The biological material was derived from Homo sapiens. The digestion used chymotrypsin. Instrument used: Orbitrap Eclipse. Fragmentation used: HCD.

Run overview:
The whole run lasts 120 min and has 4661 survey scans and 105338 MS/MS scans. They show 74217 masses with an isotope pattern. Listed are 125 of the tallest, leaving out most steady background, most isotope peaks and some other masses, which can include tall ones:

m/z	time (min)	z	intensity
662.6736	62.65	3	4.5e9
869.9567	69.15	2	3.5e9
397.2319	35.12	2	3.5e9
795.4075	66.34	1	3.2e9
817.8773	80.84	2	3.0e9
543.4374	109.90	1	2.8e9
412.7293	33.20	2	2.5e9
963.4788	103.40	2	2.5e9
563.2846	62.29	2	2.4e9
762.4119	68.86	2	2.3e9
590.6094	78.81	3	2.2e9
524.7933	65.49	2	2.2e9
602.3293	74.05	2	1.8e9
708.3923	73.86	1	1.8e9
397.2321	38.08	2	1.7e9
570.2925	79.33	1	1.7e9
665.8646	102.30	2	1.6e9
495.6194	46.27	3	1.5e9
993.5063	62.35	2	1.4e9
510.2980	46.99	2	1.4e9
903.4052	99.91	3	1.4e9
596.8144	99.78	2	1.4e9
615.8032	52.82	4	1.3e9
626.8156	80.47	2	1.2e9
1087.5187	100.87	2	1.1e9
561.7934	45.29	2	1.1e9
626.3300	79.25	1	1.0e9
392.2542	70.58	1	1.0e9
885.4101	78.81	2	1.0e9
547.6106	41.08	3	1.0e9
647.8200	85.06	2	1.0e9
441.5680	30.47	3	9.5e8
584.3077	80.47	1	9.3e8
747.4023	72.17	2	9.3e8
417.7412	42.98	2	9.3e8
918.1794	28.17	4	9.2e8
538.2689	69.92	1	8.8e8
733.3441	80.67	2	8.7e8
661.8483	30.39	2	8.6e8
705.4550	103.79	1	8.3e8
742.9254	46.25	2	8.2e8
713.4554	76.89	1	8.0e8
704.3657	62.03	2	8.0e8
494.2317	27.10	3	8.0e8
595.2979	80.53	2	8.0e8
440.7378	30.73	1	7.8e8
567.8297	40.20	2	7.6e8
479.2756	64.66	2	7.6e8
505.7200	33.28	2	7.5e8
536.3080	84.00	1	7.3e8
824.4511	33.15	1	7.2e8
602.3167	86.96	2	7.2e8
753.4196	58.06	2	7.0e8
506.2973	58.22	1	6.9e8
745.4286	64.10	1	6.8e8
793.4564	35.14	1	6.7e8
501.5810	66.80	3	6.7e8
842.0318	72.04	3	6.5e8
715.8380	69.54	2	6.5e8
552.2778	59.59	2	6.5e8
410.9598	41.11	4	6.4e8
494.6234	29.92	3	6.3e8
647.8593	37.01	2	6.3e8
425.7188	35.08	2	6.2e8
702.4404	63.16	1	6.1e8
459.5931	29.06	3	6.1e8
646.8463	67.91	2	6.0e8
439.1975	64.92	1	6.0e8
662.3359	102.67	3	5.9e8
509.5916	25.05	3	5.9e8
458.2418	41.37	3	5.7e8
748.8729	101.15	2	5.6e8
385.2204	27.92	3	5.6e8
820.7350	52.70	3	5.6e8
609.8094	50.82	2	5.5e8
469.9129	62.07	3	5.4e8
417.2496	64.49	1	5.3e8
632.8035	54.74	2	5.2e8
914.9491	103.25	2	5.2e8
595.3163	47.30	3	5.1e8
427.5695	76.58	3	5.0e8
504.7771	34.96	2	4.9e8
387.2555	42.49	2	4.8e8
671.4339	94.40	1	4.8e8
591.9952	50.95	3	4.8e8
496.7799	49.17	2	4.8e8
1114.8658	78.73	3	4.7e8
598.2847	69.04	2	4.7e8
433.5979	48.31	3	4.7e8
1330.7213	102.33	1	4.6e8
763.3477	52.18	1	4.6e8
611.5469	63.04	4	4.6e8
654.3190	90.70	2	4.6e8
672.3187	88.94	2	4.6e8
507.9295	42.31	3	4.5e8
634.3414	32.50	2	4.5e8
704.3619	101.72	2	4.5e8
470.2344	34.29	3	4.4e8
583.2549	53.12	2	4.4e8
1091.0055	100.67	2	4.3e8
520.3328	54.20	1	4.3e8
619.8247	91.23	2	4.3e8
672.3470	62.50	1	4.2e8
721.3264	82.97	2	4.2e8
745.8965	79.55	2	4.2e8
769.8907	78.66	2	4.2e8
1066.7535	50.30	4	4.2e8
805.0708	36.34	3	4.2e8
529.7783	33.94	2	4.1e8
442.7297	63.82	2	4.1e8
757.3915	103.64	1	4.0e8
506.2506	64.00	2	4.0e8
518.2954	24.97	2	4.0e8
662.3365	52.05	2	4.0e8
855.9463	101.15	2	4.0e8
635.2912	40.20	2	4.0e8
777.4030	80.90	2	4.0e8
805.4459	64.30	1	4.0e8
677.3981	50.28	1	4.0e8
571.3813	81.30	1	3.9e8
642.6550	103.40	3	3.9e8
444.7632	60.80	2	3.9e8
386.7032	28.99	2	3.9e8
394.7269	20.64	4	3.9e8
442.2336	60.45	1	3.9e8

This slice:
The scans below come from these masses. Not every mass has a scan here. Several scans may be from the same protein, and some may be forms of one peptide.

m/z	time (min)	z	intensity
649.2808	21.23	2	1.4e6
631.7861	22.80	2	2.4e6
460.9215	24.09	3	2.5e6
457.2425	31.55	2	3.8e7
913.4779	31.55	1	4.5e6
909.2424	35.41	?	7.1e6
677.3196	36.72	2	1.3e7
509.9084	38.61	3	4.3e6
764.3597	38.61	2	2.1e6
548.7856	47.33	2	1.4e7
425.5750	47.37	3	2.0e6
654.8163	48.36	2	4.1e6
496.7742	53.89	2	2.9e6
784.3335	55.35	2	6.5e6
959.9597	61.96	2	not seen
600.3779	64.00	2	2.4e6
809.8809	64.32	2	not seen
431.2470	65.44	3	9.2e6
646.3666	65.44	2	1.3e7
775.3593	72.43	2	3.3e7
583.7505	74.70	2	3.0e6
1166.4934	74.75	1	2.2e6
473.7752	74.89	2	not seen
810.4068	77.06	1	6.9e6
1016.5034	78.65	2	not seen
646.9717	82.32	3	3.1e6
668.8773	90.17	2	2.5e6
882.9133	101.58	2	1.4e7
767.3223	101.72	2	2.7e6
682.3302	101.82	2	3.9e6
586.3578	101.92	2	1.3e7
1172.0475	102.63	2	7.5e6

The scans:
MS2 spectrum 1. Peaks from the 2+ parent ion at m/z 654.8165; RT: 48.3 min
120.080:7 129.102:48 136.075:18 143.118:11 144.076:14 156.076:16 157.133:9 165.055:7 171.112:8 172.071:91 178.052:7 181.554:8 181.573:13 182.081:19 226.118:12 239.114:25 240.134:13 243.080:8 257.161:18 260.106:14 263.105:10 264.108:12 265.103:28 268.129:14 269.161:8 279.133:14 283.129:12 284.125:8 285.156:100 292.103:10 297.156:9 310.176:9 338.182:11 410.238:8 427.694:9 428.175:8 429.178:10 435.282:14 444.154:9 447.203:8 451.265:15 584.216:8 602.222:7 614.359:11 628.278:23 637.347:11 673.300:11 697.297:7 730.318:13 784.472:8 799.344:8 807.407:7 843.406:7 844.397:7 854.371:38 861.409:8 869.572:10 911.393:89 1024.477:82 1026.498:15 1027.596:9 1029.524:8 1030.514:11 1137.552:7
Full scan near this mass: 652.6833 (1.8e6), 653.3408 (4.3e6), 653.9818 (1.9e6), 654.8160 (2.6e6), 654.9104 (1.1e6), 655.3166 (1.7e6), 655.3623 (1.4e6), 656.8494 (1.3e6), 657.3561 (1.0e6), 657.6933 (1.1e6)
Identified fragments:
| m/z | ion |
|---|---|
| 182.081 | y1 |
| 310.176 | y2 |
| 628.278 | y5 |
| 854.371 | y7 |
| 427.694 | y7^2+ |
| 911.393 | y8 |
| 1024.477 | y9 |
| 1137.552 | y10 |
| 172.071 | b2 |
| 285.156 | b3 |
| 268.129 | b3-17 |
| 144.076 | a2 |
| 257.161 | a3 |
| 143.118 | int GI-28 |
| 171.112 | int GI |
| 284.125 | int GPE |
| 444.154 | int GPEC[Carbamidomethyl] |
| 447.203 | int C[Carbamidomethyl]GTK |
| 673.300 | int PEC[Carbamidomethyl]GTK |
| 136.075 | Y immonium |
Candidate: NGILGPEC[Carbamidomethyl]GTKY
Conf.: very strong

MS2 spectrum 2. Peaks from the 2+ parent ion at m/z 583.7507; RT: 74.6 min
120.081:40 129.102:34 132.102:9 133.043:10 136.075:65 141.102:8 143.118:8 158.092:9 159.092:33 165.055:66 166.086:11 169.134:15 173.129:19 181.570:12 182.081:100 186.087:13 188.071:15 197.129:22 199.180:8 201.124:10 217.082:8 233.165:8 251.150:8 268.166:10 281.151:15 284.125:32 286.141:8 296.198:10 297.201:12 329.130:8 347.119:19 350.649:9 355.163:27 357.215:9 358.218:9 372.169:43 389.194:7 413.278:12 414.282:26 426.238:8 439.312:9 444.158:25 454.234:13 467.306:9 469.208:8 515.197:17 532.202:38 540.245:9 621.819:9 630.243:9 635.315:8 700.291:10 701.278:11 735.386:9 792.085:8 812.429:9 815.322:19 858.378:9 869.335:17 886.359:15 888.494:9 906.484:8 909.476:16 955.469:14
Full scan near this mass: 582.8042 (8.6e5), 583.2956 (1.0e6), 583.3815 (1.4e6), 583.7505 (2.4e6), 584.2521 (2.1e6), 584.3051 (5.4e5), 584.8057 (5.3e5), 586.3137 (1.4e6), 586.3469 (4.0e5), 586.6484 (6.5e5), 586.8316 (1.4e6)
Identified fragments:
| m/z | ion |
|---|---|
| 182.081 | y1 |
| 281.151 | y2 |
| 635.315 | y6 |
| 186.087 | b2 |
| 372.169 | b3 |
| 532.202 | b4 |
| 700.291 | b6 |
| 815.322 | b7 |
| 886.359 | b8 |
| 869.335 | b8-17 |
| 158.092 | a2 |
| 284.125 | int PAD |
| 286.141 | int DAV |
| 329.130 | int C[Carbamidomethyl]PA |
| 355.163 | int PADA |
| 444.158 | int C[Carbamidomethyl]PAD |
| 454.234 | int PADAV |
| 133.043 | C(cam) immonium |
| 136.075 | Y immonium |
| 159.092 | W immonium |
Candidate: NAWC[Carbamidomethyl]PADAVY
Conf.: very strong

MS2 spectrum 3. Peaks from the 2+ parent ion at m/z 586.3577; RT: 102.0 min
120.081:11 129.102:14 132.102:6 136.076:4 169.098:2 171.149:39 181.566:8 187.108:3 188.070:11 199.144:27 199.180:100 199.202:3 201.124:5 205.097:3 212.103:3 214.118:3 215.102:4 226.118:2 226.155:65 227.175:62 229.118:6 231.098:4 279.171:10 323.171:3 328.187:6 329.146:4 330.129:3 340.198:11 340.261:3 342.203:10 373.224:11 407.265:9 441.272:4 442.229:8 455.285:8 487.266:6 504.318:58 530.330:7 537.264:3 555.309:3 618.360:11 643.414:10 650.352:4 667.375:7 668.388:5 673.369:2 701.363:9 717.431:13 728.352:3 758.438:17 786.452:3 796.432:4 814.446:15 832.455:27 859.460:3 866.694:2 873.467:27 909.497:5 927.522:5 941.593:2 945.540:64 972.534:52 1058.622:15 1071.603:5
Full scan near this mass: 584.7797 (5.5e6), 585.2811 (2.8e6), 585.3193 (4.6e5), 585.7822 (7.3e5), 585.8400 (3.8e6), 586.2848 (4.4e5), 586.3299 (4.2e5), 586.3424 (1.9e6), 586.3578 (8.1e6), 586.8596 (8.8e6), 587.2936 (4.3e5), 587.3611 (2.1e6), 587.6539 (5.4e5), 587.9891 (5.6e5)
Identified fragments:
| m/z | ion |
|---|---|
| 132.102 | y1 |
| 279.171 | y2 |
| 407.265 | y3 |
| 504.318 | y4 |
| 618.360 | y5 |
| 717.431 | y6 |
| 832.455 | y7 |
| 945.540 | y8 |
| 1058.622 | y9 |
| 227.175 | b2 |
| 340.261 | b3 |
| 455.285 | b4 |
| 814.446 | y7-18 |
| 927.522 | y8-18 |
| 199.180 | a2 |
| 187.108 | int DV-28 |
| 201.124 | int LD-28 |
| 212.103 | int NP |
| 214.118 | int VN |
| 215.102 | int DV |
| 226.155 | int PK |
| 229.118 | int LD |
| 328.187 | int LDV |
| 329.146 | int DVN |
| 340.198 | int NPK |
| 342.203 | int LLD |
| 373.224 | int PKF |
| 441.272 | int LLDV |
| 442.229 | int LDVN |
| 487.266 | int NPKF |
| 120.081 | F immonium |
Candidate: ILLDVNPKFL
Conf.: very strong

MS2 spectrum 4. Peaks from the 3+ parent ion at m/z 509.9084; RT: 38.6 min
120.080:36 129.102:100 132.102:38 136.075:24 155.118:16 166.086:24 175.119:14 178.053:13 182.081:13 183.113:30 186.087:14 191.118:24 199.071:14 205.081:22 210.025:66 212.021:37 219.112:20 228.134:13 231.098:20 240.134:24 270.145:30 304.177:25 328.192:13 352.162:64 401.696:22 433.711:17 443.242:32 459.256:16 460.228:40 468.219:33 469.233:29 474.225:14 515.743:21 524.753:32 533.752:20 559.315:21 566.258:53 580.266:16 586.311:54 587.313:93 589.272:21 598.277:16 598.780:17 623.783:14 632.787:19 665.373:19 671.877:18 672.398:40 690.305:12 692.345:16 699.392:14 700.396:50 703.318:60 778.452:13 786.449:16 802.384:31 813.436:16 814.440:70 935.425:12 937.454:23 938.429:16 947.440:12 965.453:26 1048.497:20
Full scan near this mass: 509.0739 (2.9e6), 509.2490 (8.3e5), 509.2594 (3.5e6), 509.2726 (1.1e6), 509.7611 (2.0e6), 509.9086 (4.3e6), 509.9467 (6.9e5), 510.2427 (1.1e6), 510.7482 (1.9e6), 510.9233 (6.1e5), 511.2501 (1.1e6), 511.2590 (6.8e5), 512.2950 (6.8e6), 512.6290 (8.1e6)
Identified fragments:
| m/z | ion |
|---|---|
| 132.102 | y1 |
| 692.345 | b5 |
| 965.453 | b7 |
| 533.752 | b8^2+ |
| 598.277 | b9^2+ |
| 228.134 | y2-18 |
| 240.134 | b2-18 |
| 947.440 | b7-18 |
| 474.225 | b7-18^2+ |
| 1048.497 | b8-18 |
| 524.753 | b8-18^2+ |
| 589.272 | b9-18^2+ |
| 632.787 | b10-18^2+ |
| 690.305 | b11-17^2+ |
| 937.454 | a7 |
| 136.075 | Y immonium |
| 598.780 | b9^2+ 13C |
Candidate: EKYRDC[Carbamidomethyl]LTESNL
Conf.: strong

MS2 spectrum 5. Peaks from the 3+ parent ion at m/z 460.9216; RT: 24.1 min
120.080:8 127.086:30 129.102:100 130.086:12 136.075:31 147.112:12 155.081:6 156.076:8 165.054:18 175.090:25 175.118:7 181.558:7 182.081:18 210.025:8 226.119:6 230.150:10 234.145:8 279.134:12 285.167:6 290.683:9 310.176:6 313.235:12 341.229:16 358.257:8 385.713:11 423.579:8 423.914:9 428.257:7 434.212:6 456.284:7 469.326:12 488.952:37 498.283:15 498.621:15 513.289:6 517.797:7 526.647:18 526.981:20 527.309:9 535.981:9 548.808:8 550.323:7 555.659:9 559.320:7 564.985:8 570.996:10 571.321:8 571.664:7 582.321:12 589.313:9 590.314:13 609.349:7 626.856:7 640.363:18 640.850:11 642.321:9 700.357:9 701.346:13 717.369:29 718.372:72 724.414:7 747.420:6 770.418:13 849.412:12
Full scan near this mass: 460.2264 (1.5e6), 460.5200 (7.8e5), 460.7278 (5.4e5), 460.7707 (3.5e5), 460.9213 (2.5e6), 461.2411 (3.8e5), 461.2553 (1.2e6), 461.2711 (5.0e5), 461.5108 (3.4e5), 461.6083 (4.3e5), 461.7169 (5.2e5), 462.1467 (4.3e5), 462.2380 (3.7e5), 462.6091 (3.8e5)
Identified fragments:
| m/z | ion |
|---|---|
| 182.081 | y1 |
| 310.176 | y2 |
| 341.229 | b3 |
| 469.326 | b4 |
| 770.418 | b7 |
| 385.713 | b7^2+ |
| 290.683 | b5-18^2+ |
| 313.235 | a3 |
| 136.075 | Y immonium |
Candidate: RAIKEGDLSTKY
Conf.: strong

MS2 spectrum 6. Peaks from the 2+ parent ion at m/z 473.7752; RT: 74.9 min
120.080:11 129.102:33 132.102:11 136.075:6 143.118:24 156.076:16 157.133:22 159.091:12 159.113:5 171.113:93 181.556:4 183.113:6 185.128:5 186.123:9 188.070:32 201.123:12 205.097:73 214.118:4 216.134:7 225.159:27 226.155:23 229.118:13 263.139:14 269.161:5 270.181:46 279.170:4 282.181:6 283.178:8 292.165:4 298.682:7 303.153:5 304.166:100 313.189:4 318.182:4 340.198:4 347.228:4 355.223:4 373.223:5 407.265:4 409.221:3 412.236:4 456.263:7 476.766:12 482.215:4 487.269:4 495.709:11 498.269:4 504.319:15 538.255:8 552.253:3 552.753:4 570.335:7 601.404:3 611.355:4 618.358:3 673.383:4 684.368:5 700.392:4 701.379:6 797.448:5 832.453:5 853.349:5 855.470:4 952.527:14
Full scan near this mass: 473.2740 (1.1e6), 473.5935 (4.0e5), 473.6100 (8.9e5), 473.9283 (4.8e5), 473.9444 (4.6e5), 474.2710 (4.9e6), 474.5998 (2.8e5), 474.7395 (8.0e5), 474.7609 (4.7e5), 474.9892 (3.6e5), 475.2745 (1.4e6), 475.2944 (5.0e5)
Identified fragments:
| m/z | ion |
|---|---|
| 132.102 | y1 |
| 279.170 | y2 |
| 407.265 | y3 |
| 504.319 | y4 |
| 618.358 | y5 |
| 832.453 | y7 |
| 229.118 | b2 |
| 201.123 | a2 |
| 120.080 | F immonium |
Candidate: LDVNPKFL isolated at M+1
Conf.: strong

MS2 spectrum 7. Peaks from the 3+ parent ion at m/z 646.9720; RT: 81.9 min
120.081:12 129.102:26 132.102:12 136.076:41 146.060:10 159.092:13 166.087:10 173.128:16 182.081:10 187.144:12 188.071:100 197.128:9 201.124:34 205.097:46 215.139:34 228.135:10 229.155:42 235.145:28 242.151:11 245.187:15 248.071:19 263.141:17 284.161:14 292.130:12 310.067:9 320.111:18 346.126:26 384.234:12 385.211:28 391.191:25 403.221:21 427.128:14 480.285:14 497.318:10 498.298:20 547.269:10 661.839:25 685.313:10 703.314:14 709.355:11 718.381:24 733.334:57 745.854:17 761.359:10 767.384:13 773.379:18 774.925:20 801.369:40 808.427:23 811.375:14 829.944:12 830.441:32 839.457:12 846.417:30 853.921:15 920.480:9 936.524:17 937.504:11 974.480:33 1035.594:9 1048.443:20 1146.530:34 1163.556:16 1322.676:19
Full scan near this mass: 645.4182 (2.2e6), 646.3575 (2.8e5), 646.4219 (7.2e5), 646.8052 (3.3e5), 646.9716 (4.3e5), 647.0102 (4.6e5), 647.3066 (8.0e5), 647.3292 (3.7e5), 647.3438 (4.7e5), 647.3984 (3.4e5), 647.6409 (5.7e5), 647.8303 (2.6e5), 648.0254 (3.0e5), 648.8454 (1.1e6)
Identified fragments:
| m/z | ion |
|---|---|
| 205.097 | y1 |
| 547.269 | b4 |
| 733.334 | b6 |
| 846.417 | b7 |
| 974.480 | b8 |
| 1146.530 | b10 |
| 745.854 | b13^2+ |
| 811.375 | b14^2+ |
| 761.359 | y13-18^2+ |
| 120.081 | F immonium |
| 159.092 | W immonium |
Candidate: RNEFGEIQGDKSEMIW
Conf.: very strong
Probably co-isolated: VYQLIGDDVKVERIEY (3+), giving y1 182.081, b2 263.141, y5 709.355, y6 808.427, y7 936.524, y8 1035.594, y11 1322.676

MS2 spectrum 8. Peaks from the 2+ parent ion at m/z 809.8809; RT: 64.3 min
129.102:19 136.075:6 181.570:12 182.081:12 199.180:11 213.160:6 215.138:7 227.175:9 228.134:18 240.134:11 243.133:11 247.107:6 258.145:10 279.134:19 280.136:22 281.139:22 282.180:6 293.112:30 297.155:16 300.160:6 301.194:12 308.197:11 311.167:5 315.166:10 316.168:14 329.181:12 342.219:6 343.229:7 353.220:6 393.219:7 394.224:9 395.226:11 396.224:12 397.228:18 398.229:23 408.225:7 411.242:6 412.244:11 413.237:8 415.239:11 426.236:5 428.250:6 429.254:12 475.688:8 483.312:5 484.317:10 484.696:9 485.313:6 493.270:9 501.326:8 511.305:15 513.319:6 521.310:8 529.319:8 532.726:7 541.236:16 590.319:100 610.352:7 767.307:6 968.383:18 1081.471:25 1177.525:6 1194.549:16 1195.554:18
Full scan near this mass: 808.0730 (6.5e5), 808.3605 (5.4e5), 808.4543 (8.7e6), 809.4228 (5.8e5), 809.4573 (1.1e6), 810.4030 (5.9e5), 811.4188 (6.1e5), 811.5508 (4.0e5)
Identified fragments:
| m/z | ion |
|---|---|
| 182.081 | y1 |
| 767.307 | b7 |
| 968.383 | b9 |
| 484.696 | b9^2+ |
| 1081.471 | b10 |
| 541.236 | b10^2+ |
| 1194.549 | b11 |
| 293.112 | y2-18 |
| 475.688 | b9-18^2+ |
| 532.726 | b10-17^2+ |
| 1177.525 | b11-17 |
| 136.075 | Y immonium |
| 1195.554 | b11 13C |
Candidate: NSAHDQNSNLLIEY isolated at M+1
Conf.: strong

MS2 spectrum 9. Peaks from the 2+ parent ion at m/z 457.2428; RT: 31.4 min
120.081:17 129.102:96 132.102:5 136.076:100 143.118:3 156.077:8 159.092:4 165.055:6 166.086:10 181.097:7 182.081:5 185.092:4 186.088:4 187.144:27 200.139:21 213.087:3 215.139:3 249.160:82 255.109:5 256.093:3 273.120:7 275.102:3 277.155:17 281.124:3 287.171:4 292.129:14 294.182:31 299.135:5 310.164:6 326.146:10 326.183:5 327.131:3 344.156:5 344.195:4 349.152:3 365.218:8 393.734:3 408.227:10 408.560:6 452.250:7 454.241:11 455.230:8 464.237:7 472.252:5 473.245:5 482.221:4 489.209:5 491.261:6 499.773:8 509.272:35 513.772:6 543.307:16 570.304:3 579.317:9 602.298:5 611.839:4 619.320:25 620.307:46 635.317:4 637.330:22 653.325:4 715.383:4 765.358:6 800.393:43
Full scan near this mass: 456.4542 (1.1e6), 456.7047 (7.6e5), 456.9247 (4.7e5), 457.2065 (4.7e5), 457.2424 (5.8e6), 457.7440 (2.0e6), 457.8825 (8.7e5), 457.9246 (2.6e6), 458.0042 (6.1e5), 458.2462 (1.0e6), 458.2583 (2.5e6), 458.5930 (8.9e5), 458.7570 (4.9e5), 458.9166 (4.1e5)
Identified fragments:
| m/z | ion |
|---|---|
| 166.086 | y1 |
| 294.182 | y2 |
| 365.218 | y3 |
| 452.250 | y4 |
| 509.272 | y5 |
| 637.330 | y6 |
| 800.393 | y7 |
| 277.155 | b2 |
| 620.307 | b6 |
| 491.261 | y5-18 |
| 619.320 | y6-18 |
| 310.164 | y6-18^2+ |
| 602.298 | b6-18 |
| 249.160 | a2 |
| 186.088 | int QG |
| 200.139 | int AK |
| 255.109 | int QGS-18 |
| 273.120 | int QGS |
| 287.171 | int SAK |
| 292.129 | int YQ |
| 344.156 | int QGSA |
| 344.195 | int GSAK |
| 349.152 | int YQG |
| 120.081 | F immonium |
| 136.076 | Y immonium |
Candidate: IYQGSAKF
Conf.: very strong

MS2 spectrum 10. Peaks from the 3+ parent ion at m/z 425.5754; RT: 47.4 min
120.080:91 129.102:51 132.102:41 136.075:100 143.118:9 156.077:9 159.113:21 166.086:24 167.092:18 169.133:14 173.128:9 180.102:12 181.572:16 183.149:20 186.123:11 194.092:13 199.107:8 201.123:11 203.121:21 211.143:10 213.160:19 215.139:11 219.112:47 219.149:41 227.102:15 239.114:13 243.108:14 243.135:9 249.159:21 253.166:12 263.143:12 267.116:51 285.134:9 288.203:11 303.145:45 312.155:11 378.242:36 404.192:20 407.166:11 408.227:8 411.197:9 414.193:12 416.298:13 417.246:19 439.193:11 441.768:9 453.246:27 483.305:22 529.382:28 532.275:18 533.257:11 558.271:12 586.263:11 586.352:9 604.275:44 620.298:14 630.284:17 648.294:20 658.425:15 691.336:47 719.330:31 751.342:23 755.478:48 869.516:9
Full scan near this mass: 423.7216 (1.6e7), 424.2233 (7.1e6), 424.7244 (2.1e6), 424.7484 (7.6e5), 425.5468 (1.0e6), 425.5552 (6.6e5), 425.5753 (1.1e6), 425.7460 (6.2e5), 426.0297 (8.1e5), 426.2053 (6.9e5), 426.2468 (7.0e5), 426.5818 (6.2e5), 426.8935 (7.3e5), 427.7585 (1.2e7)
Identified fragments:
| m/z | ion |
|---|---|
| 288.203 | y2 |
| 416.298 | y3 |
| 529.382 | y4 |
| 658.425 | y5 |
| 755.478 | y6 |
| 378.242 | y6^2+ |
| 869.516 | y7 |
| 249.159 | a2 |
| 136.075 | Y immonium |
Candidate: YLENPEIKIR
Conf.: very strong

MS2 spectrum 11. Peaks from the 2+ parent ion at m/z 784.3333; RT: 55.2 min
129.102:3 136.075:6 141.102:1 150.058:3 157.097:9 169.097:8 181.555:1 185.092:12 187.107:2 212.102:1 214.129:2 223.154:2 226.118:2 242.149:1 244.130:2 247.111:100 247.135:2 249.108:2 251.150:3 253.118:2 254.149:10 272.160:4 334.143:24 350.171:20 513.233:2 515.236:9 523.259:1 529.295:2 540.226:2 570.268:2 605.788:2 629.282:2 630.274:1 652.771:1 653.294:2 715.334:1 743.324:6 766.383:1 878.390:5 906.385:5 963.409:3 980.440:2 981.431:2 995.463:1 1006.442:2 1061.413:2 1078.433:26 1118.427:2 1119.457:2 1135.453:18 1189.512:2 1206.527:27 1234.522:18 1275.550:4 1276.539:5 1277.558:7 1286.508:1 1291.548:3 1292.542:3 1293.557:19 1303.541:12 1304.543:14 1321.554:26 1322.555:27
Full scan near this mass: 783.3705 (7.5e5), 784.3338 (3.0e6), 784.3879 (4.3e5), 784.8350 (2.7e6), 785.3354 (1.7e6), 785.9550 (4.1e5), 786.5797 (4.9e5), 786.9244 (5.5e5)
Identified fragments:
| m/z | ion |
|---|---|
| 150.058 | y1 |
| 247.111 | y2 |
| 334.143 | y3 |
| 214.129 | b2 |
| 515.236 | b4 |
| 629.282 | b5 |
| 743.324 | b6 |
| 906.385 | b7 |
| 963.409 | b8 |
| 1078.433 | b9 |
| 1135.453 | b10 |
| 1234.522 | b11 |
| 1321.554 | b12 |
| 1061.413 | b9-17 |
| 1118.427 | b10-17 |
| 1303.541 | b12-18 |
| 652.771 | b12-17^2+ |
| 878.390 | a7 |
| 1206.527 | a11 |
| 1293.557 | a12 |
| 129.102 | int GV-28 |
| 157.097 | int GV |
| 169.097 | int VS-18 |
| 185.092 | int SP |
| 187.107 | int VS |
| 226.118 | int GVS-18 |
| 244.130 | int GVS |
| 136.075 | Y immonium |
| 1304.543 | b12-18 13C |
| 1322.555 | b12 13C |
Candidate: GRWDNNYGDGVSPM
Conf.: very strong

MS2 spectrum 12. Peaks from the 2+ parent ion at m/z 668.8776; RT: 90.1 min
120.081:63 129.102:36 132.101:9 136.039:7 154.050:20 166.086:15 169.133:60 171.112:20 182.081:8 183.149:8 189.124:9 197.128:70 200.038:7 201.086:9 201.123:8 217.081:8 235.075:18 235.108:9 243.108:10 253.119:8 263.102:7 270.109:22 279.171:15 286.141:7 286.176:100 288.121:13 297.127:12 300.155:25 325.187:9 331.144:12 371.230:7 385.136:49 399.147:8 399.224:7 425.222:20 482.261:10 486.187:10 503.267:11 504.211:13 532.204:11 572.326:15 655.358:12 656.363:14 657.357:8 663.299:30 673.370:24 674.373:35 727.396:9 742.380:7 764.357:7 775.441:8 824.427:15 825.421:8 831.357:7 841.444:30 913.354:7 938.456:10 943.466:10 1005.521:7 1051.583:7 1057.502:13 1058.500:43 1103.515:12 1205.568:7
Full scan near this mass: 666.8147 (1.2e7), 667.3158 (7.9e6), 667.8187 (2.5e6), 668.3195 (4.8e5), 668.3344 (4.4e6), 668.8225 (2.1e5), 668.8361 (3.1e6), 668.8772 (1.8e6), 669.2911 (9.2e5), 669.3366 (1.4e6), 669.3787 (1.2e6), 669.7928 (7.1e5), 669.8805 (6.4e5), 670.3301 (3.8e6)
Identified fragments:
| m/z | ion |
|---|---|
| 189.124 | y2 |
| 286.176 | y3 |
| 171.112 | b2 |
| 300.155 | b3 |
| 399.224 | b4 |
| 727.396 | b7 |
| 841.444 | b8 |
| 1051.583 | b10 |
| 371.230 | a4 |
Candidate: VAEVSLQNPLPVA
Conf.: very strong

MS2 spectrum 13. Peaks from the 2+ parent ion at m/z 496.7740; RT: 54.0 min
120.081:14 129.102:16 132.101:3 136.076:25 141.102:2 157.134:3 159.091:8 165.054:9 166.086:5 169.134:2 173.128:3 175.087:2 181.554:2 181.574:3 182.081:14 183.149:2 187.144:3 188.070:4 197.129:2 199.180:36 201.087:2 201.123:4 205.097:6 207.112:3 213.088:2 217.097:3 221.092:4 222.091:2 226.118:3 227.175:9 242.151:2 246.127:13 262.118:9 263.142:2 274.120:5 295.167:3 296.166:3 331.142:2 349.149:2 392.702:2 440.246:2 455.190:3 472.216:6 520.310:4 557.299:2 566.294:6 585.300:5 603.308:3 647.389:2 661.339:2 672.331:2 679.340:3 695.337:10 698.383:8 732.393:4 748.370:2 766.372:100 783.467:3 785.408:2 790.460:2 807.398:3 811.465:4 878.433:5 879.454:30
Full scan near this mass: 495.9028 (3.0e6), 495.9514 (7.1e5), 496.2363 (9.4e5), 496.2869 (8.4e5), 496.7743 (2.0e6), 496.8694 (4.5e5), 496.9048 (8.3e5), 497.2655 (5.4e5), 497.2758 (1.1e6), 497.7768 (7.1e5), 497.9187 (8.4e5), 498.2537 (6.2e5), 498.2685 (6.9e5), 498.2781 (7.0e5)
Identified fragments:
| m/z | ion |
|---|---|
| 182.081 | y1 |
| 295.167 | y2 |
| 566.294 | y4 |
| 695.337 | y5 |
| 766.372 | y6 |
| 879.454 | y7 |
| 227.175 | b2 |
| 698.383 | b6 |
| 811.465 | b7 |
| 199.180 | a2 |
| 783.467 | a7 |
| 201.087 | int AE |
| 472.216 | int AERD |
| 136.076 | Y immonium |
Candidate: LLAERDLY
Conf.: very strong

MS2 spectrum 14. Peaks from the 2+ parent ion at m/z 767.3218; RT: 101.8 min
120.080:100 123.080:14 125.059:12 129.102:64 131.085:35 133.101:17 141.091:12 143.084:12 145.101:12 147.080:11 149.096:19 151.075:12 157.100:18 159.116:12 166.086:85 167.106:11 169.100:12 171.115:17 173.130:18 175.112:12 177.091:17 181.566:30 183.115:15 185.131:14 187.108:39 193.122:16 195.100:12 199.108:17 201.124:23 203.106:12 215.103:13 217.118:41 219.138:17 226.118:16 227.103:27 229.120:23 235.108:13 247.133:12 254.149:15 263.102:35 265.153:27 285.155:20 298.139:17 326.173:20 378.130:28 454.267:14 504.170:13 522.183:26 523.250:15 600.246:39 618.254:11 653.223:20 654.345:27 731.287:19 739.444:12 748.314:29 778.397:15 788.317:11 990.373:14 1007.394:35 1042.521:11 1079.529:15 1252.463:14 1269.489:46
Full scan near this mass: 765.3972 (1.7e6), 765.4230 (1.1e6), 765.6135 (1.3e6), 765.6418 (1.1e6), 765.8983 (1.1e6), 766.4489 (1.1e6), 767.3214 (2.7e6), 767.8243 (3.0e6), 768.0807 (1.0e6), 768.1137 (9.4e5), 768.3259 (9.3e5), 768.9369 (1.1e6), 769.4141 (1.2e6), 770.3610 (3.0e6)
Identified fragments:
| m/z | ion |
|---|---|
| 166.086 | y1 |
| 265.153 | y2 |
| 157.100 | b2 |
| 285.155 | b3 |
| 748.314 | b7 |
| 1007.394 | b10 |
| 1269.489 | b12 |
| 600.246 | b6-17 |
| 731.287 | b7-17 |
| 788.317 | b8-17 |
| 990.373 | b10-17 |
| 1252.463 | b12-17 |
| 129.102 | a2 |
| 378.130 | int DFD |
| 120.080 | F immonium |
Candidate: VGQSMNMGSDFDVF
Conf.: strong

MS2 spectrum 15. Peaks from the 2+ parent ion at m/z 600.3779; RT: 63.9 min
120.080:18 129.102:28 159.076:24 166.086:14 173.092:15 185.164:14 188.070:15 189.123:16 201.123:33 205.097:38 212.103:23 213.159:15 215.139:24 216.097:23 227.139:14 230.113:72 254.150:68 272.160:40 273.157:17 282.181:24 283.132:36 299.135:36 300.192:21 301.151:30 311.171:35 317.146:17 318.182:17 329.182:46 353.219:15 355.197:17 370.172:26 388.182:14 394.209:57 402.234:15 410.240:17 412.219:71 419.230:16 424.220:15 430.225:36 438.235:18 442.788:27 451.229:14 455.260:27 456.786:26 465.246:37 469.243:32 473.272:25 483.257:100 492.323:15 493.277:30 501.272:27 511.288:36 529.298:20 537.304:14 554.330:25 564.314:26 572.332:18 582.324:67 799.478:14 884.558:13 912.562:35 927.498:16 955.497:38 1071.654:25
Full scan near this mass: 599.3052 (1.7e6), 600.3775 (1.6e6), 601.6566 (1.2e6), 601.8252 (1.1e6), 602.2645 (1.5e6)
Identified fragments:
| m/z | ion |
|---|---|
| 189.123 | y2 |
| 1071.654 | y10 |
| 799.478 | b7 |
| 912.562 | b8 |
| 456.786 | b8^2+ |
Candidate: KSINRSLIVGL
Conf.: very weak

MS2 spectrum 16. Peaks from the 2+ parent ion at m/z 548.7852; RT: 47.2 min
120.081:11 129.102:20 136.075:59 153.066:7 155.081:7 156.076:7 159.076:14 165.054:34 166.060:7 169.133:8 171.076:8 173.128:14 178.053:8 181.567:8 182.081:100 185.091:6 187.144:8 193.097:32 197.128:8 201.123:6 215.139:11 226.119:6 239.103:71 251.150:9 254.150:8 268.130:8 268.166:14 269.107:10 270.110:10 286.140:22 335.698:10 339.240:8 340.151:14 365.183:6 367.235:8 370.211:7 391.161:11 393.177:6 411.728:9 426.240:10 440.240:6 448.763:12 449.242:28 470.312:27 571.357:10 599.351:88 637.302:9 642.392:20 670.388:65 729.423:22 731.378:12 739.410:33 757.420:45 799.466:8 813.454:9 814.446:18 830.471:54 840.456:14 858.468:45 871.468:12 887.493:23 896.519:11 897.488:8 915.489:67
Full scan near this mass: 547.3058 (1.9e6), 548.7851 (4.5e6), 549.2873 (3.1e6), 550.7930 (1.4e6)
Identified fragments:
| m/z | ion |
|---|---|
| 182.081 | y1 |
| 239.103 | y2 |
| 340.151 | y3 |
| 470.312 | b4 |
| 599.351 | b5 |
| 670.388 | b6 |
| 335.698 | b6^2+ |
| 757.420 | b7 |
| 858.468 | b8 |
| 915.489 | b9 |
| 739.410 | b7-18 |
| 370.211 | b7-18^2+ |
| 840.456 | b8-18 |
| 449.242 | b9-18^2+ |
| 571.357 | a5 |
| 642.392 | a6 |
| 729.423 | a7 |
| 830.471 | a8 |
| 887.493 | a9 |
| 159.076 | int AS |
| 173.128 | int LS-28 |
| 201.123 | int LS |
| 136.075 | Y immonium |
Candidate: RLSLEASTGY
Conf.: very strong

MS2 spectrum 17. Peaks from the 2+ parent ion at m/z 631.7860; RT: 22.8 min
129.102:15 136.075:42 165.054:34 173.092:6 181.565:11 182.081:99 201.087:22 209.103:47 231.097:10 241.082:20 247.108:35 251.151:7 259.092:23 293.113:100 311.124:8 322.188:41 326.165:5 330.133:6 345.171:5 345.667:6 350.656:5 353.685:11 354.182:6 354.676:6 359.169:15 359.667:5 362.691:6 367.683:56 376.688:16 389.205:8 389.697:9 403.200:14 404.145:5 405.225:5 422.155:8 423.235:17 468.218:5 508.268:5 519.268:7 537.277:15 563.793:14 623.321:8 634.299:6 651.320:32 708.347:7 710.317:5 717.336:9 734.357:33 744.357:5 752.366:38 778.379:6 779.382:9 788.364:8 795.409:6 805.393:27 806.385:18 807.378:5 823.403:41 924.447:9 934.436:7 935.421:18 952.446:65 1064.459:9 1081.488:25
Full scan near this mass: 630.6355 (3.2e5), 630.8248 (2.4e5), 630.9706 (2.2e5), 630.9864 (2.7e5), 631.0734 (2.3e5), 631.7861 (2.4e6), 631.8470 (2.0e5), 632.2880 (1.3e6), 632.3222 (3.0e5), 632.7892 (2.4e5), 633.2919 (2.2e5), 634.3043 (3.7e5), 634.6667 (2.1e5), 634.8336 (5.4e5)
Identified fragments:
| m/z | ion |
|---|---|
| 182.081 | y1 |
| 311.124 | y2 |
| 209.103 | b2 |
| 322.188 | b3 |
| 423.235 | b4 |
| 537.277 | b5 |
| 651.320 | b6 |
| 326.165 | b6^2+ |
| 752.366 | b7 |
| 376.688 | b7^2+ |
| 823.403 | b8 |
| 952.446 | b9 |
| 1081.488 | b10 |
| 293.113 | y2-18 |
| 422.155 | y3-18 |
| 405.225 | b4-18 |
| 519.268 | b5-18 |
| 634.299 | b6-17 |
| 734.357 | b7-18 |
| 367.683 | b7-18^2+ |
| 805.393 | b8-18 |
| 806.385 | b8-17 |
| 403.200 | b8-18^2+ |
| 934.436 | b9-18 |
| 935.421 | b9-17 |
| 468.218 | b9-17^2+ |
| 1064.459 | b10-17 |
| 623.321 | a6 |
| 795.409 | a8 |
| 924.447 | a9 |
| 173.092 | int TA |
| 201.087 | int AE |
| 231.097 | int EE-28 |
| 241.082 | int EE-18 |
| 251.151 | int HI |
| 259.092 | int EE |
| 136.075 | Y immonium |
Candidate: AHITNNTAEEY
Conf.: very strong

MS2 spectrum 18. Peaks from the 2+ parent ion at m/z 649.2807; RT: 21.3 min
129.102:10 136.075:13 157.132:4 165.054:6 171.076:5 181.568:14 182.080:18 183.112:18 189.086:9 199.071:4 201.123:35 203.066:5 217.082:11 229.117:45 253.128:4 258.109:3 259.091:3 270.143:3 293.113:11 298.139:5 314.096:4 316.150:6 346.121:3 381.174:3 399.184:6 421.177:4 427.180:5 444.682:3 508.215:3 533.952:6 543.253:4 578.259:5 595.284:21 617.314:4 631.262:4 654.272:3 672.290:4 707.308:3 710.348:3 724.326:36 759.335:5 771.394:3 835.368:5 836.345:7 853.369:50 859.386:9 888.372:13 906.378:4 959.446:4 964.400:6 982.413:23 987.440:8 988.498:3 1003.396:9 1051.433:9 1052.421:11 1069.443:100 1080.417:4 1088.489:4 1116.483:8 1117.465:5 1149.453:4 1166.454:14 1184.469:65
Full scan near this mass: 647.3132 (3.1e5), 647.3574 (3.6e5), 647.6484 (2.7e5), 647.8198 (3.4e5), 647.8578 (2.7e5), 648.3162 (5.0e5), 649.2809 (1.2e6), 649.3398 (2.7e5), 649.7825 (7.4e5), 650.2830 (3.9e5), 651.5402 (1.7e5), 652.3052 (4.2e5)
Identified fragments:
| m/z | ion |
|---|---|
| 182.080 | y1 |
| 595.284 | y4 |
| 724.326 | y5 |
| 853.369 | y6 |
| 982.413 | y7 |
| 1069.443 | y8 |
| 1184.469 | y9 |
| 229.117 | b2 |
| 316.150 | b3 |
| 859.386 | b7 |
| 987.440 | b8 |
| 1116.483 | b9 |
| 293.113 | y2-18 |
| 421.177 | y3-18 |
| 578.259 | y4-17 |
| 707.308 | y5-17 |
| 835.368 | y6-18 |
| 836.345 | y6-17 |
| 964.400 | y7-18 |
| 1051.433 | y8-18 |
| 1052.421 | y8-17 |
| 1166.454 | y9-18 |
| 298.139 | b3-18 |
| 201.123 | a2 |
| 959.446 | a8 |
| 1088.489 | a9 |
| 189.086 | int SE-28 |
| 199.071 | int SE-18 |
| 203.066 | int DS |
| 217.082 | int SE |
| 258.109 | int QE |
| 259.091 | int EE |
| 543.253 | int EERQ |
| 136.075 | Y immonium |
Candidate: LDSEEERQEY
Conf.: very strong

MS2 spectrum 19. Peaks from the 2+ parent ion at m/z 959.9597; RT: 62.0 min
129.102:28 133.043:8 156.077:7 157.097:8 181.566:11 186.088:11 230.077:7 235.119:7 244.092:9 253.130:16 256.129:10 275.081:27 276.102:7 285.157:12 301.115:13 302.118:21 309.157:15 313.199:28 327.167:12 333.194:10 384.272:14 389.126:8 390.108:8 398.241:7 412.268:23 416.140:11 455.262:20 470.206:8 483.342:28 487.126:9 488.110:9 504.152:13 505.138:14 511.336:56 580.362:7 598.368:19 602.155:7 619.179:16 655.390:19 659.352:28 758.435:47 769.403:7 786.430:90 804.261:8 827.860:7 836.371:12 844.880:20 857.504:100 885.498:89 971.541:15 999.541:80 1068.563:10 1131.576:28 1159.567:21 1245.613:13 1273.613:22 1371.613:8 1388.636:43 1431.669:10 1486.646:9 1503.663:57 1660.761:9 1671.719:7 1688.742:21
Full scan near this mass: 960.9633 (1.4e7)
Identified fragments:
| m/z | ion |
|---|---|
| 157.097 | b2 |
| 313.199 | b3 |
| 412.268 | b4 |
| 511.336 | b5 |
| 598.368 | b6 |
| 655.390 | b7 |
| 786.430 | b8 |
| 885.498 | b9 |
| 999.541 | b10 |
| 1159.567 | b11 |
| 1273.613 | b12 |
| 1388.636 | b13 |
| 1503.663 | b14 |
| 1688.742 | b16 |
| 844.880 | b16^2+ |
| 398.241 | y4-18 |
| 580.362 | b6-18 |
| 769.403 | b8-17 |
| 1371.613 | b13-17 |
| 1486.646 | b14-17 |
| 1671.719 | b16-17 |
| 836.371 | b16-17^2+ |
| 129.102 | a2 |
| 384.272 | a4 |
| 483.342 | a5 |
| 758.435 | a8 |
| 857.504 | a9 |
| 971.541 | a10 |
| 1131.576 | a11 |
| 1245.613 | a12 |
| 1660.761 | a16 |
| 186.088 | int QG |
| 230.077 | int ND |
| 244.092 | int DQ |
| 275.081 | int NC[Carbamidomethyl] |
| 276.102 | int SGM |
| 285.157 | int QGV |
| 301.115 | int DQG |
| 389.126 | int NC[Carbamidomethyl]N |
| 390.108 | int C[Carbamidomethyl]ND |
| 416.140 | int DDQG |
| 504.152 | int NC[Carbamidomethyl]ND |
| 505.138 | int C[Carbamidomethyl]NDD |
| 133.043 | C(cam) immonium |
Candidate: VGRVVSGMVNC[Carbamidomethyl]NDDQGVL
Conf.: very strong

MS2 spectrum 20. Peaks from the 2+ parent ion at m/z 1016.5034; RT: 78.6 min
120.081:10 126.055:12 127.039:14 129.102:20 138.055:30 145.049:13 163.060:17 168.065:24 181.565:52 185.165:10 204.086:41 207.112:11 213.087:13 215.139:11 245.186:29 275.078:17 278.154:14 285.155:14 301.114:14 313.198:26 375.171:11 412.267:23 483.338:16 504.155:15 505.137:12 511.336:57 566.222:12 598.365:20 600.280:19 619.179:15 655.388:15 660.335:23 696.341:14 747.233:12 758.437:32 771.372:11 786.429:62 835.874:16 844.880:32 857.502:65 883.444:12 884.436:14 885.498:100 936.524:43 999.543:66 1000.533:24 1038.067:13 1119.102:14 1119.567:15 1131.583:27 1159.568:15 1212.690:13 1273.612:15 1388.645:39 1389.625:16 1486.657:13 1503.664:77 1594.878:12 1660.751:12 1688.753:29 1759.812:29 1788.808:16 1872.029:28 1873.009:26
Compared with scan 19, this peptide measures about 113.09 Da heavier. The peaks in common include scan 19's b9, b10, b11, b12, b13, b14, b16 and b16^2+.
Identified fragments:
| m/z | ion |
|---|---|
| 245.186 | y2 |
| 313.198 | b3 |
| 412.267 | b4 |
| 511.336 | b5 |
| 598.365 | b6 |
| 655.388 | b7 |
| 786.429 | b8 |
| 885.498 | b9 |
| 999.543 | b10 |
| 1159.568 | b11 |
| 1273.612 | b12 |
| 1388.645 | b13 |
| 1503.664 | b14 |
| 1688.753 | b16 |
| 844.880 | b16^2+ |
| 1486.657 | b14-17 |
| 835.874 | b16-18^2+ |
| 129.102 | a2 |
| 483.338 | a5 |
| 758.437 | a8 |
| 857.502 | a9 |
| 1131.583 | a11 |
| 1660.751 | a16 |
| 275.078 | int NC[Carbamidomethyl] |
| 285.155 | int QGV |
| 301.114 | int DQG |
| 375.171 | int VSGM |
| 505.137 | int C[Carbamidomethyl]NDD |
Candidate: VGRVVSGMVNC[Carbamidomethyl]NDDQGVLL
Conf.: very strong

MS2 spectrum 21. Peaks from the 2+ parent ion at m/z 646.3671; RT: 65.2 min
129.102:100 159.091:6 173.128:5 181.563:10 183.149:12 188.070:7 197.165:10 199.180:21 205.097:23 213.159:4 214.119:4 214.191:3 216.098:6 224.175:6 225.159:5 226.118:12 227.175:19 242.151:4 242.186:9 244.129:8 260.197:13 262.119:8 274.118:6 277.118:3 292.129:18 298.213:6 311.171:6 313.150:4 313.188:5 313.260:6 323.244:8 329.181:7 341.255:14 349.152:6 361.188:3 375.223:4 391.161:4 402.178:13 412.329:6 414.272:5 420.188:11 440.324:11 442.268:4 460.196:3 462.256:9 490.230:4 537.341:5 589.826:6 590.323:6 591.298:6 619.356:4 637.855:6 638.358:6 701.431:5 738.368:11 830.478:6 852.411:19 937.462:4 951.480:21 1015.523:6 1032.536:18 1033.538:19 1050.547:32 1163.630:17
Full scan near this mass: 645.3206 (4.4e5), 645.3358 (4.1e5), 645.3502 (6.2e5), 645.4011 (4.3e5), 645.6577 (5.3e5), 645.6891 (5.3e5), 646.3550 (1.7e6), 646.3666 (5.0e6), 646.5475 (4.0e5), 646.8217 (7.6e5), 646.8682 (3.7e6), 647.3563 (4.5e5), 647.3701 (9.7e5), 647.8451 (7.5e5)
Identified fragments:
| m/z | ion |
|---|---|
| 260.197 | y2 |
| 375.223 | y3 |
| 462.256 | y4 |
| 591.298 | y5 |
| 738.368 | y6 |
| 852.411 | y7 |
| 951.480 | y8 |
| 1050.547 | y9 |
| 1163.630 | y10 |
| 242.186 | b2 |
| 341.255 | b3 |
| 440.324 | b4 |
| 701.431 | b6 |
| 830.478 | b7 |
| 1032.536 | b9 |
| 224.175 | b2-18 |
| 225.159 | b2-17 |
| 323.244 | b3-18 |
| 537.341 | b5-17 |
| 214.191 | a2 |
| 313.260 | a3 |
| 412.329 | a4 |
| 637.855 | parent-17^2+ |
| 313.188 | int VVN |
| 361.188 | int VNF |
| 391.161 | int NFE |
| 490.230 | int VNFE |
| 638.358 | parent-17^2+ 13C |
| 1033.538 | b9 13C |
Candidate: KLVVNFESDKL
Conf.: very strong

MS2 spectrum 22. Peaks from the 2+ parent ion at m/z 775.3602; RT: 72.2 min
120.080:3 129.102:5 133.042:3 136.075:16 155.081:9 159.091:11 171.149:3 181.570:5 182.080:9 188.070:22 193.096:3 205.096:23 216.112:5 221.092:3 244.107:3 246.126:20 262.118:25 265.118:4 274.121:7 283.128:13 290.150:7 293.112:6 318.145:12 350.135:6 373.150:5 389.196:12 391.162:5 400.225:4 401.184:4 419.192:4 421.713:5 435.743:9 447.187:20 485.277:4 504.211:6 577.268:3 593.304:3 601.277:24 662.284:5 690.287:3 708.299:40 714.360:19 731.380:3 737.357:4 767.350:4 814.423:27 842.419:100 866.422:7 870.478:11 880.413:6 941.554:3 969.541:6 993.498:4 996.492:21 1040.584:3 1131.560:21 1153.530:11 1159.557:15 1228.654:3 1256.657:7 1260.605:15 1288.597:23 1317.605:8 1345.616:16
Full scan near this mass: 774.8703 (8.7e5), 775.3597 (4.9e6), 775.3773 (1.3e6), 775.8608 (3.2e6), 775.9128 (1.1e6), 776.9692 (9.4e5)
Identified fragments:
| m/z | ion |
|---|---|
| 205.096 | y1 |
| 262.118 | y2 |
| 391.162 | y3 |
| 708.299 | y6 |
| 389.196 | b3 |
| 601.277 | b5 |
| 714.360 | b6 |
| 842.419 | b7 |
| 421.713 | b7^2+ |
| 996.492 | b9 |
| 1159.557 | b10 |
| 1288.597 | b11 |
| 1345.616 | b12 |
| 244.107 | y2-18 |
| 373.150 | y3-18 |
| 690.287 | y6-18 |
| 814.423 | a7 |
| 1131.560 | a10 |
| 1260.605 | a11 |
| 155.081 | int PG |
| 193.096 | int GY-28 |
| 221.092 | int GY |
| 265.118 | int YE-28 |
| 293.112 | int YE |
| 318.145 | int PGY |
| 350.135 | int GYE |
| 447.187 | int PGYE |
| 504.211 | int PGYEG |
| 136.075 | Y immonium |
| 159.091 | W immonium |
Candidate: MTRPDLQPGYEGW
Conf.: very strong

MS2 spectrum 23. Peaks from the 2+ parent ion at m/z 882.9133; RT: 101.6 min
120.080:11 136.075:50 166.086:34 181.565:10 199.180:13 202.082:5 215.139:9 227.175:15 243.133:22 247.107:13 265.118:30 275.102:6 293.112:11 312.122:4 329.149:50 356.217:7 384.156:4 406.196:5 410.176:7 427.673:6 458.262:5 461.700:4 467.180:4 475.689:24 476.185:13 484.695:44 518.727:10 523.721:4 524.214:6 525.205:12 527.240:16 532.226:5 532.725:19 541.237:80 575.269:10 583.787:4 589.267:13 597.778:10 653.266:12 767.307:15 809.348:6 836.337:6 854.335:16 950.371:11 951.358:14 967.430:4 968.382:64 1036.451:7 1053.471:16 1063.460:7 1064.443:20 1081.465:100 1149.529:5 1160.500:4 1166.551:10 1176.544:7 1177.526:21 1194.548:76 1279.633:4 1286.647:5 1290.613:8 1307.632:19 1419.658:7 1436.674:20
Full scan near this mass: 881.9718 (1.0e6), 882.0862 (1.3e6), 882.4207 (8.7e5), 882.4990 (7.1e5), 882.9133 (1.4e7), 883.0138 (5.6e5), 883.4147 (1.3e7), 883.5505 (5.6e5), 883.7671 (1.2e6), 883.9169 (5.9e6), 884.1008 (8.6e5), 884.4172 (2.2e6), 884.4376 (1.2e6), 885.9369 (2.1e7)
Identified fragments:
| m/z | ion |
|---|---|
| 166.086 | y1 |
| 329.149 | y2 |
| 202.082 | b2 |
| 410.176 | b4 |
| 525.205 | b5 |
| 653.266 | b6 |
| 767.307 | b7 |
| 384.156 | b7^2+ |
| 854.335 | b8 |
| 427.673 | b8^2+ |
| 968.382 | b9 |
| 484.695 | b9^2+ |
| 1081.465 | b10 |
| 541.237 | b10^2+ |
| 1194.548 | b11 |
| 597.778 | b11^2+ |
| 1307.632 | b12 |
| 1436.674 | b13 |
| 950.371 | b9-18 |
| 951.358 | b9-17 |
| 475.689 | b9-18^2+ |
| 476.185 | b9-17^2+ |
| 1063.460 | b10-18 |
| 1064.443 | b10-17 |
| 532.226 | b10-18^2+ |
| 532.725 | b10-17^2+ |
| 1176.544 | b11-18 |
| 1177.526 | b11-17 |
| 589.267 | b11-17^2+ |
| 1290.613 | b12-17 |
| 1419.658 | b13-17 |
| 1053.471 | a10 |
| 1166.551 | a11 |
| 1279.633 | a12 |
| 199.180 | int LL-28 |
| 215.139 | int IE-28 |
| 227.175 | int LL |
| 243.133 | int IE |
| 265.118 | int EY-28 |
| 275.102 | int EY-18 |
| 293.112 | int EY |
| 356.217 | int LIE |
| 406.196 | int IEY |
| 120.080 | F immonium |
| 136.075 | Y immonium |
Candidate: NSAHDQNSNLLIEYF
Conf.: very strong

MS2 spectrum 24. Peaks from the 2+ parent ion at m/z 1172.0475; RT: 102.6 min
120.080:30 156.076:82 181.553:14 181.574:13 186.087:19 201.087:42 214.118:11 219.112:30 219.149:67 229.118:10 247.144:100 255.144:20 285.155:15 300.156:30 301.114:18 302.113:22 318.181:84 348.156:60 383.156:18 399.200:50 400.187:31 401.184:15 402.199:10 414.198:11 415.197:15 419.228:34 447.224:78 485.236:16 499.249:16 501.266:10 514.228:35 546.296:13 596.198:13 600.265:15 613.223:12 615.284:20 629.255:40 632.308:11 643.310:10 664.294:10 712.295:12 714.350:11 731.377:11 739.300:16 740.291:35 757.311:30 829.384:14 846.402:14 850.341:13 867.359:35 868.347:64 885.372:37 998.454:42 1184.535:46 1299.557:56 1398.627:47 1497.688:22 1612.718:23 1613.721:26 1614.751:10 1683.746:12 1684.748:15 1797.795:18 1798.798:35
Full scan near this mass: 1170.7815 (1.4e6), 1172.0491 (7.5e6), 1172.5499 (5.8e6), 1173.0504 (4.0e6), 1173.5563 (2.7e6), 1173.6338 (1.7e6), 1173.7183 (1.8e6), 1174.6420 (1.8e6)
Identified fragments:
| m/z | ion |
|---|---|
| 156.076 | y1 |
| 255.144 | y2 |
| 399.200 | y4 |
| 514.228 | y5 |
| 629.255 | y6 |
| 757.311 | y7 |
| 885.372 | y8 |
| 998.454 | y9 |
| 1184.535 | y10 |
| 1299.557 | y11 |
| 1398.627 | y12 |
| 1497.688 | y13 |
| 1612.718 | y14 |
| 1683.746 | y15 |
| 1797.795 | y16 |
| 247.144 | b2 |
| 318.181 | b3 |
| 447.224 | b4 |
| 546.296 | b5 |
| 731.377 | b7 |
| 846.402 | b8 |
| 739.300 | y7-18 |
| 740.291 | y7-17 |
| 867.359 | y8-18 |
| 868.347 | y8-17 |
| 643.310 | b6-17 |
| 714.350 | b7-17 |
| 829.384 | b8-17 |
| 219.149 | a2 |
| 419.228 | a4 |
| 186.087 | int NA |
| 201.087 | int AE |
| 214.118 | int VN |
| 219.112 | int FA |
| 229.118 | int EV |
| 285.155 | int VNA |
| 300.156 | int AEV |
| 301.114 | int NAD |
| 302.113 | int DW |
| 348.156 | int FAE |
| 401.184 | int VDW |
| 414.198 | int AEVN |
| 415.197 | int DWI |
| 485.236 | int IQQD |
| 120.080 | F immonium |
| 1613.721 | y14 13C |
| 1684.748 | y15 13C |
| 1798.798 | y16 13C |
Candidate: VFAEVNADVVDWIQQDDGSVH
Conf.: very strong

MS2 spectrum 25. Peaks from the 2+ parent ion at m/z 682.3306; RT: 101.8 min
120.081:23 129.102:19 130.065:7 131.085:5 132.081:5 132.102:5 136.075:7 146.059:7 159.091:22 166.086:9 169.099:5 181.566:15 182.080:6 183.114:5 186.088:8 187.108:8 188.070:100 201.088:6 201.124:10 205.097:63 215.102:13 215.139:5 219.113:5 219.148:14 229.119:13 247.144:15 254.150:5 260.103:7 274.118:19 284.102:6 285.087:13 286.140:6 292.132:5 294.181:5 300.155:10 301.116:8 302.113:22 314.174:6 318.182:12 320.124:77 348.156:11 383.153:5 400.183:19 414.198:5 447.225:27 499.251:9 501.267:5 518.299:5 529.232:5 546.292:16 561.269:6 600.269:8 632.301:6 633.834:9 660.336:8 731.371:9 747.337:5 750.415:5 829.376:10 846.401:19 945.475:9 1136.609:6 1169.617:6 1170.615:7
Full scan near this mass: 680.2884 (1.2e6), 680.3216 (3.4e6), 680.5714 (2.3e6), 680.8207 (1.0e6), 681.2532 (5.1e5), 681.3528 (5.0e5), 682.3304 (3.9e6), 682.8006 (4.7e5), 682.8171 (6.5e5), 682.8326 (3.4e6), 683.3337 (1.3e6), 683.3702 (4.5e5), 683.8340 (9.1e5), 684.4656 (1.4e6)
Compared with scan 24, this peptide measures about 979.43 Da lighter. Shared peaks include scan 24's b2, b3, b4, b5, b7 and b8. Shifted by that mass: that scan's y10 to 205.097 (y1 here), y11 to 320.124 (y2 here).
Identified fragments:
| m/z | ion |
|---|---|
| 205.097 | y1 |
| 320.124 | y2 |
| 247.144 | b2 |
| 318.182 | b3 |
| 447.225 | b4 |
| 546.292 | b5 |
| 660.336 | b6 |
| 731.371 | b7 |
| 846.401 | b8 |
| 945.475 | b9 |
| 302.113 | y2-18 |
| 829.376 | b8-17 |
| 219.148 | a2 |
| 518.299 | a5 |
| 186.088 | int NA |
| 187.108 | int DV-28 |
| 201.088 | int AE |
| 201.124 | int EV-28 |
| 215.102 | int DV |
| 219.113 | int FA |
| 229.119 | int EV |
| 286.140 | int ADV |
| 300.155 | int AEV |
| 301.116 | int NAD |
| 314.174 | int DVV |
| 348.156 | int FAE |
| 400.183 | int VNAD |
| 414.198 | int AEVN |
| 120.081 | F immonium |
| 159.091 | W immonium |
Candidate: VFAEVNADVVDW
Conf.: very strong

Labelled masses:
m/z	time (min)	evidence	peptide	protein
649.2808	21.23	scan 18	LDSEEERQEY	TGM2
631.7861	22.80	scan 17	AHITNNTAEEY	TGM2
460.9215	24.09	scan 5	RAIKEGDLSTKY	TGM2
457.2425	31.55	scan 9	IYQGSAKF	TGM2
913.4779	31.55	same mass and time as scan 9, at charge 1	IYQGSAKF	TGM2
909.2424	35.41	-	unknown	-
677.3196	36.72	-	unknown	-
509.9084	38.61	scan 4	EKYRDC[Carbamidomethyl]LTESNL	TGM2
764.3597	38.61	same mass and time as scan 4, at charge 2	EKYRDC[Carbamidomethyl]LTESNL	TGM2
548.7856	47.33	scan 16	RLSLEASTGY	TGM2
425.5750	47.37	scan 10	YLENPEIKIR	TGM2
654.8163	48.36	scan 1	NGILGPEC[Carbamidomethyl]GTKY	TGM2
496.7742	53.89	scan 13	LLAERDLY	TGM2
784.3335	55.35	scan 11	GRWDNNYGDGVSPM	TGM2
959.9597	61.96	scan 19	VGRVVSGMVNC[Carbamidomethyl]NDDQGVL	TGM2
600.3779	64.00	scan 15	KSINRSLIVGL (only a guess)	TGM2, if the peptide is right
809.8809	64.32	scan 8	NSAHDQNSNLLIEY isolated at M+1	TGM2
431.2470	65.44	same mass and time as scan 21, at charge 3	KLVVNFESDKL	TGM2
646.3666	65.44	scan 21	KLVVNFESDKL	TGM2
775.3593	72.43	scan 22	MTRPDLQPGYEGW	TGM2
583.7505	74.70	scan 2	NAWC[Carbamidomethyl]PADAVY	TGM2
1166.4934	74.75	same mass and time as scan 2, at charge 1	NAWC[Carbamidomethyl]PADAVY	TGM2
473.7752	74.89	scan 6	LDVNPKFL isolated at M+1	TGM2
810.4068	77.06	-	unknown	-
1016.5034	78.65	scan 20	VGRVVSGMVNC[Carbamidomethyl]NDDQGVLL	TGM2
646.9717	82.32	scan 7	RNEFGEIQGDKSEMIW	TGM2
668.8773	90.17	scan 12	VAEVSLQNPLPVA	TGM2
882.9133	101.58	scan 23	NSAHDQNSNLLIEYF	TGM2
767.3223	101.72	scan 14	VGQSMNMGSDFDVF	TGM2
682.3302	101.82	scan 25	VFAEVNADVVDW	TGM2
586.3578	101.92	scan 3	ILLDVNPKFL	TGM2
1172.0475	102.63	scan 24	VFAEVNADVVDWIQQDDGSVH	TGM2

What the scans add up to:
- Scans 1, 2, 3, 4, 5, 6, 7, 8, 9, 10, 11, 12, 13, 14, 16, 17, 18, 19, 20, 21, 22, 23, 24 and 25: 24 peptides of Protein-glutamine gamma-glutamyltransferase 2 (TGM2, P21980). These scans cover residues 116-125, 140-159, 167-174, 195-204, 220-252, 302-332, 342-354, 377-388, 393-413, 479-503, 517-528, 549-560, 576-592, 604-616 and 663-673 of its 687 residues. Scan 15 may belong here too.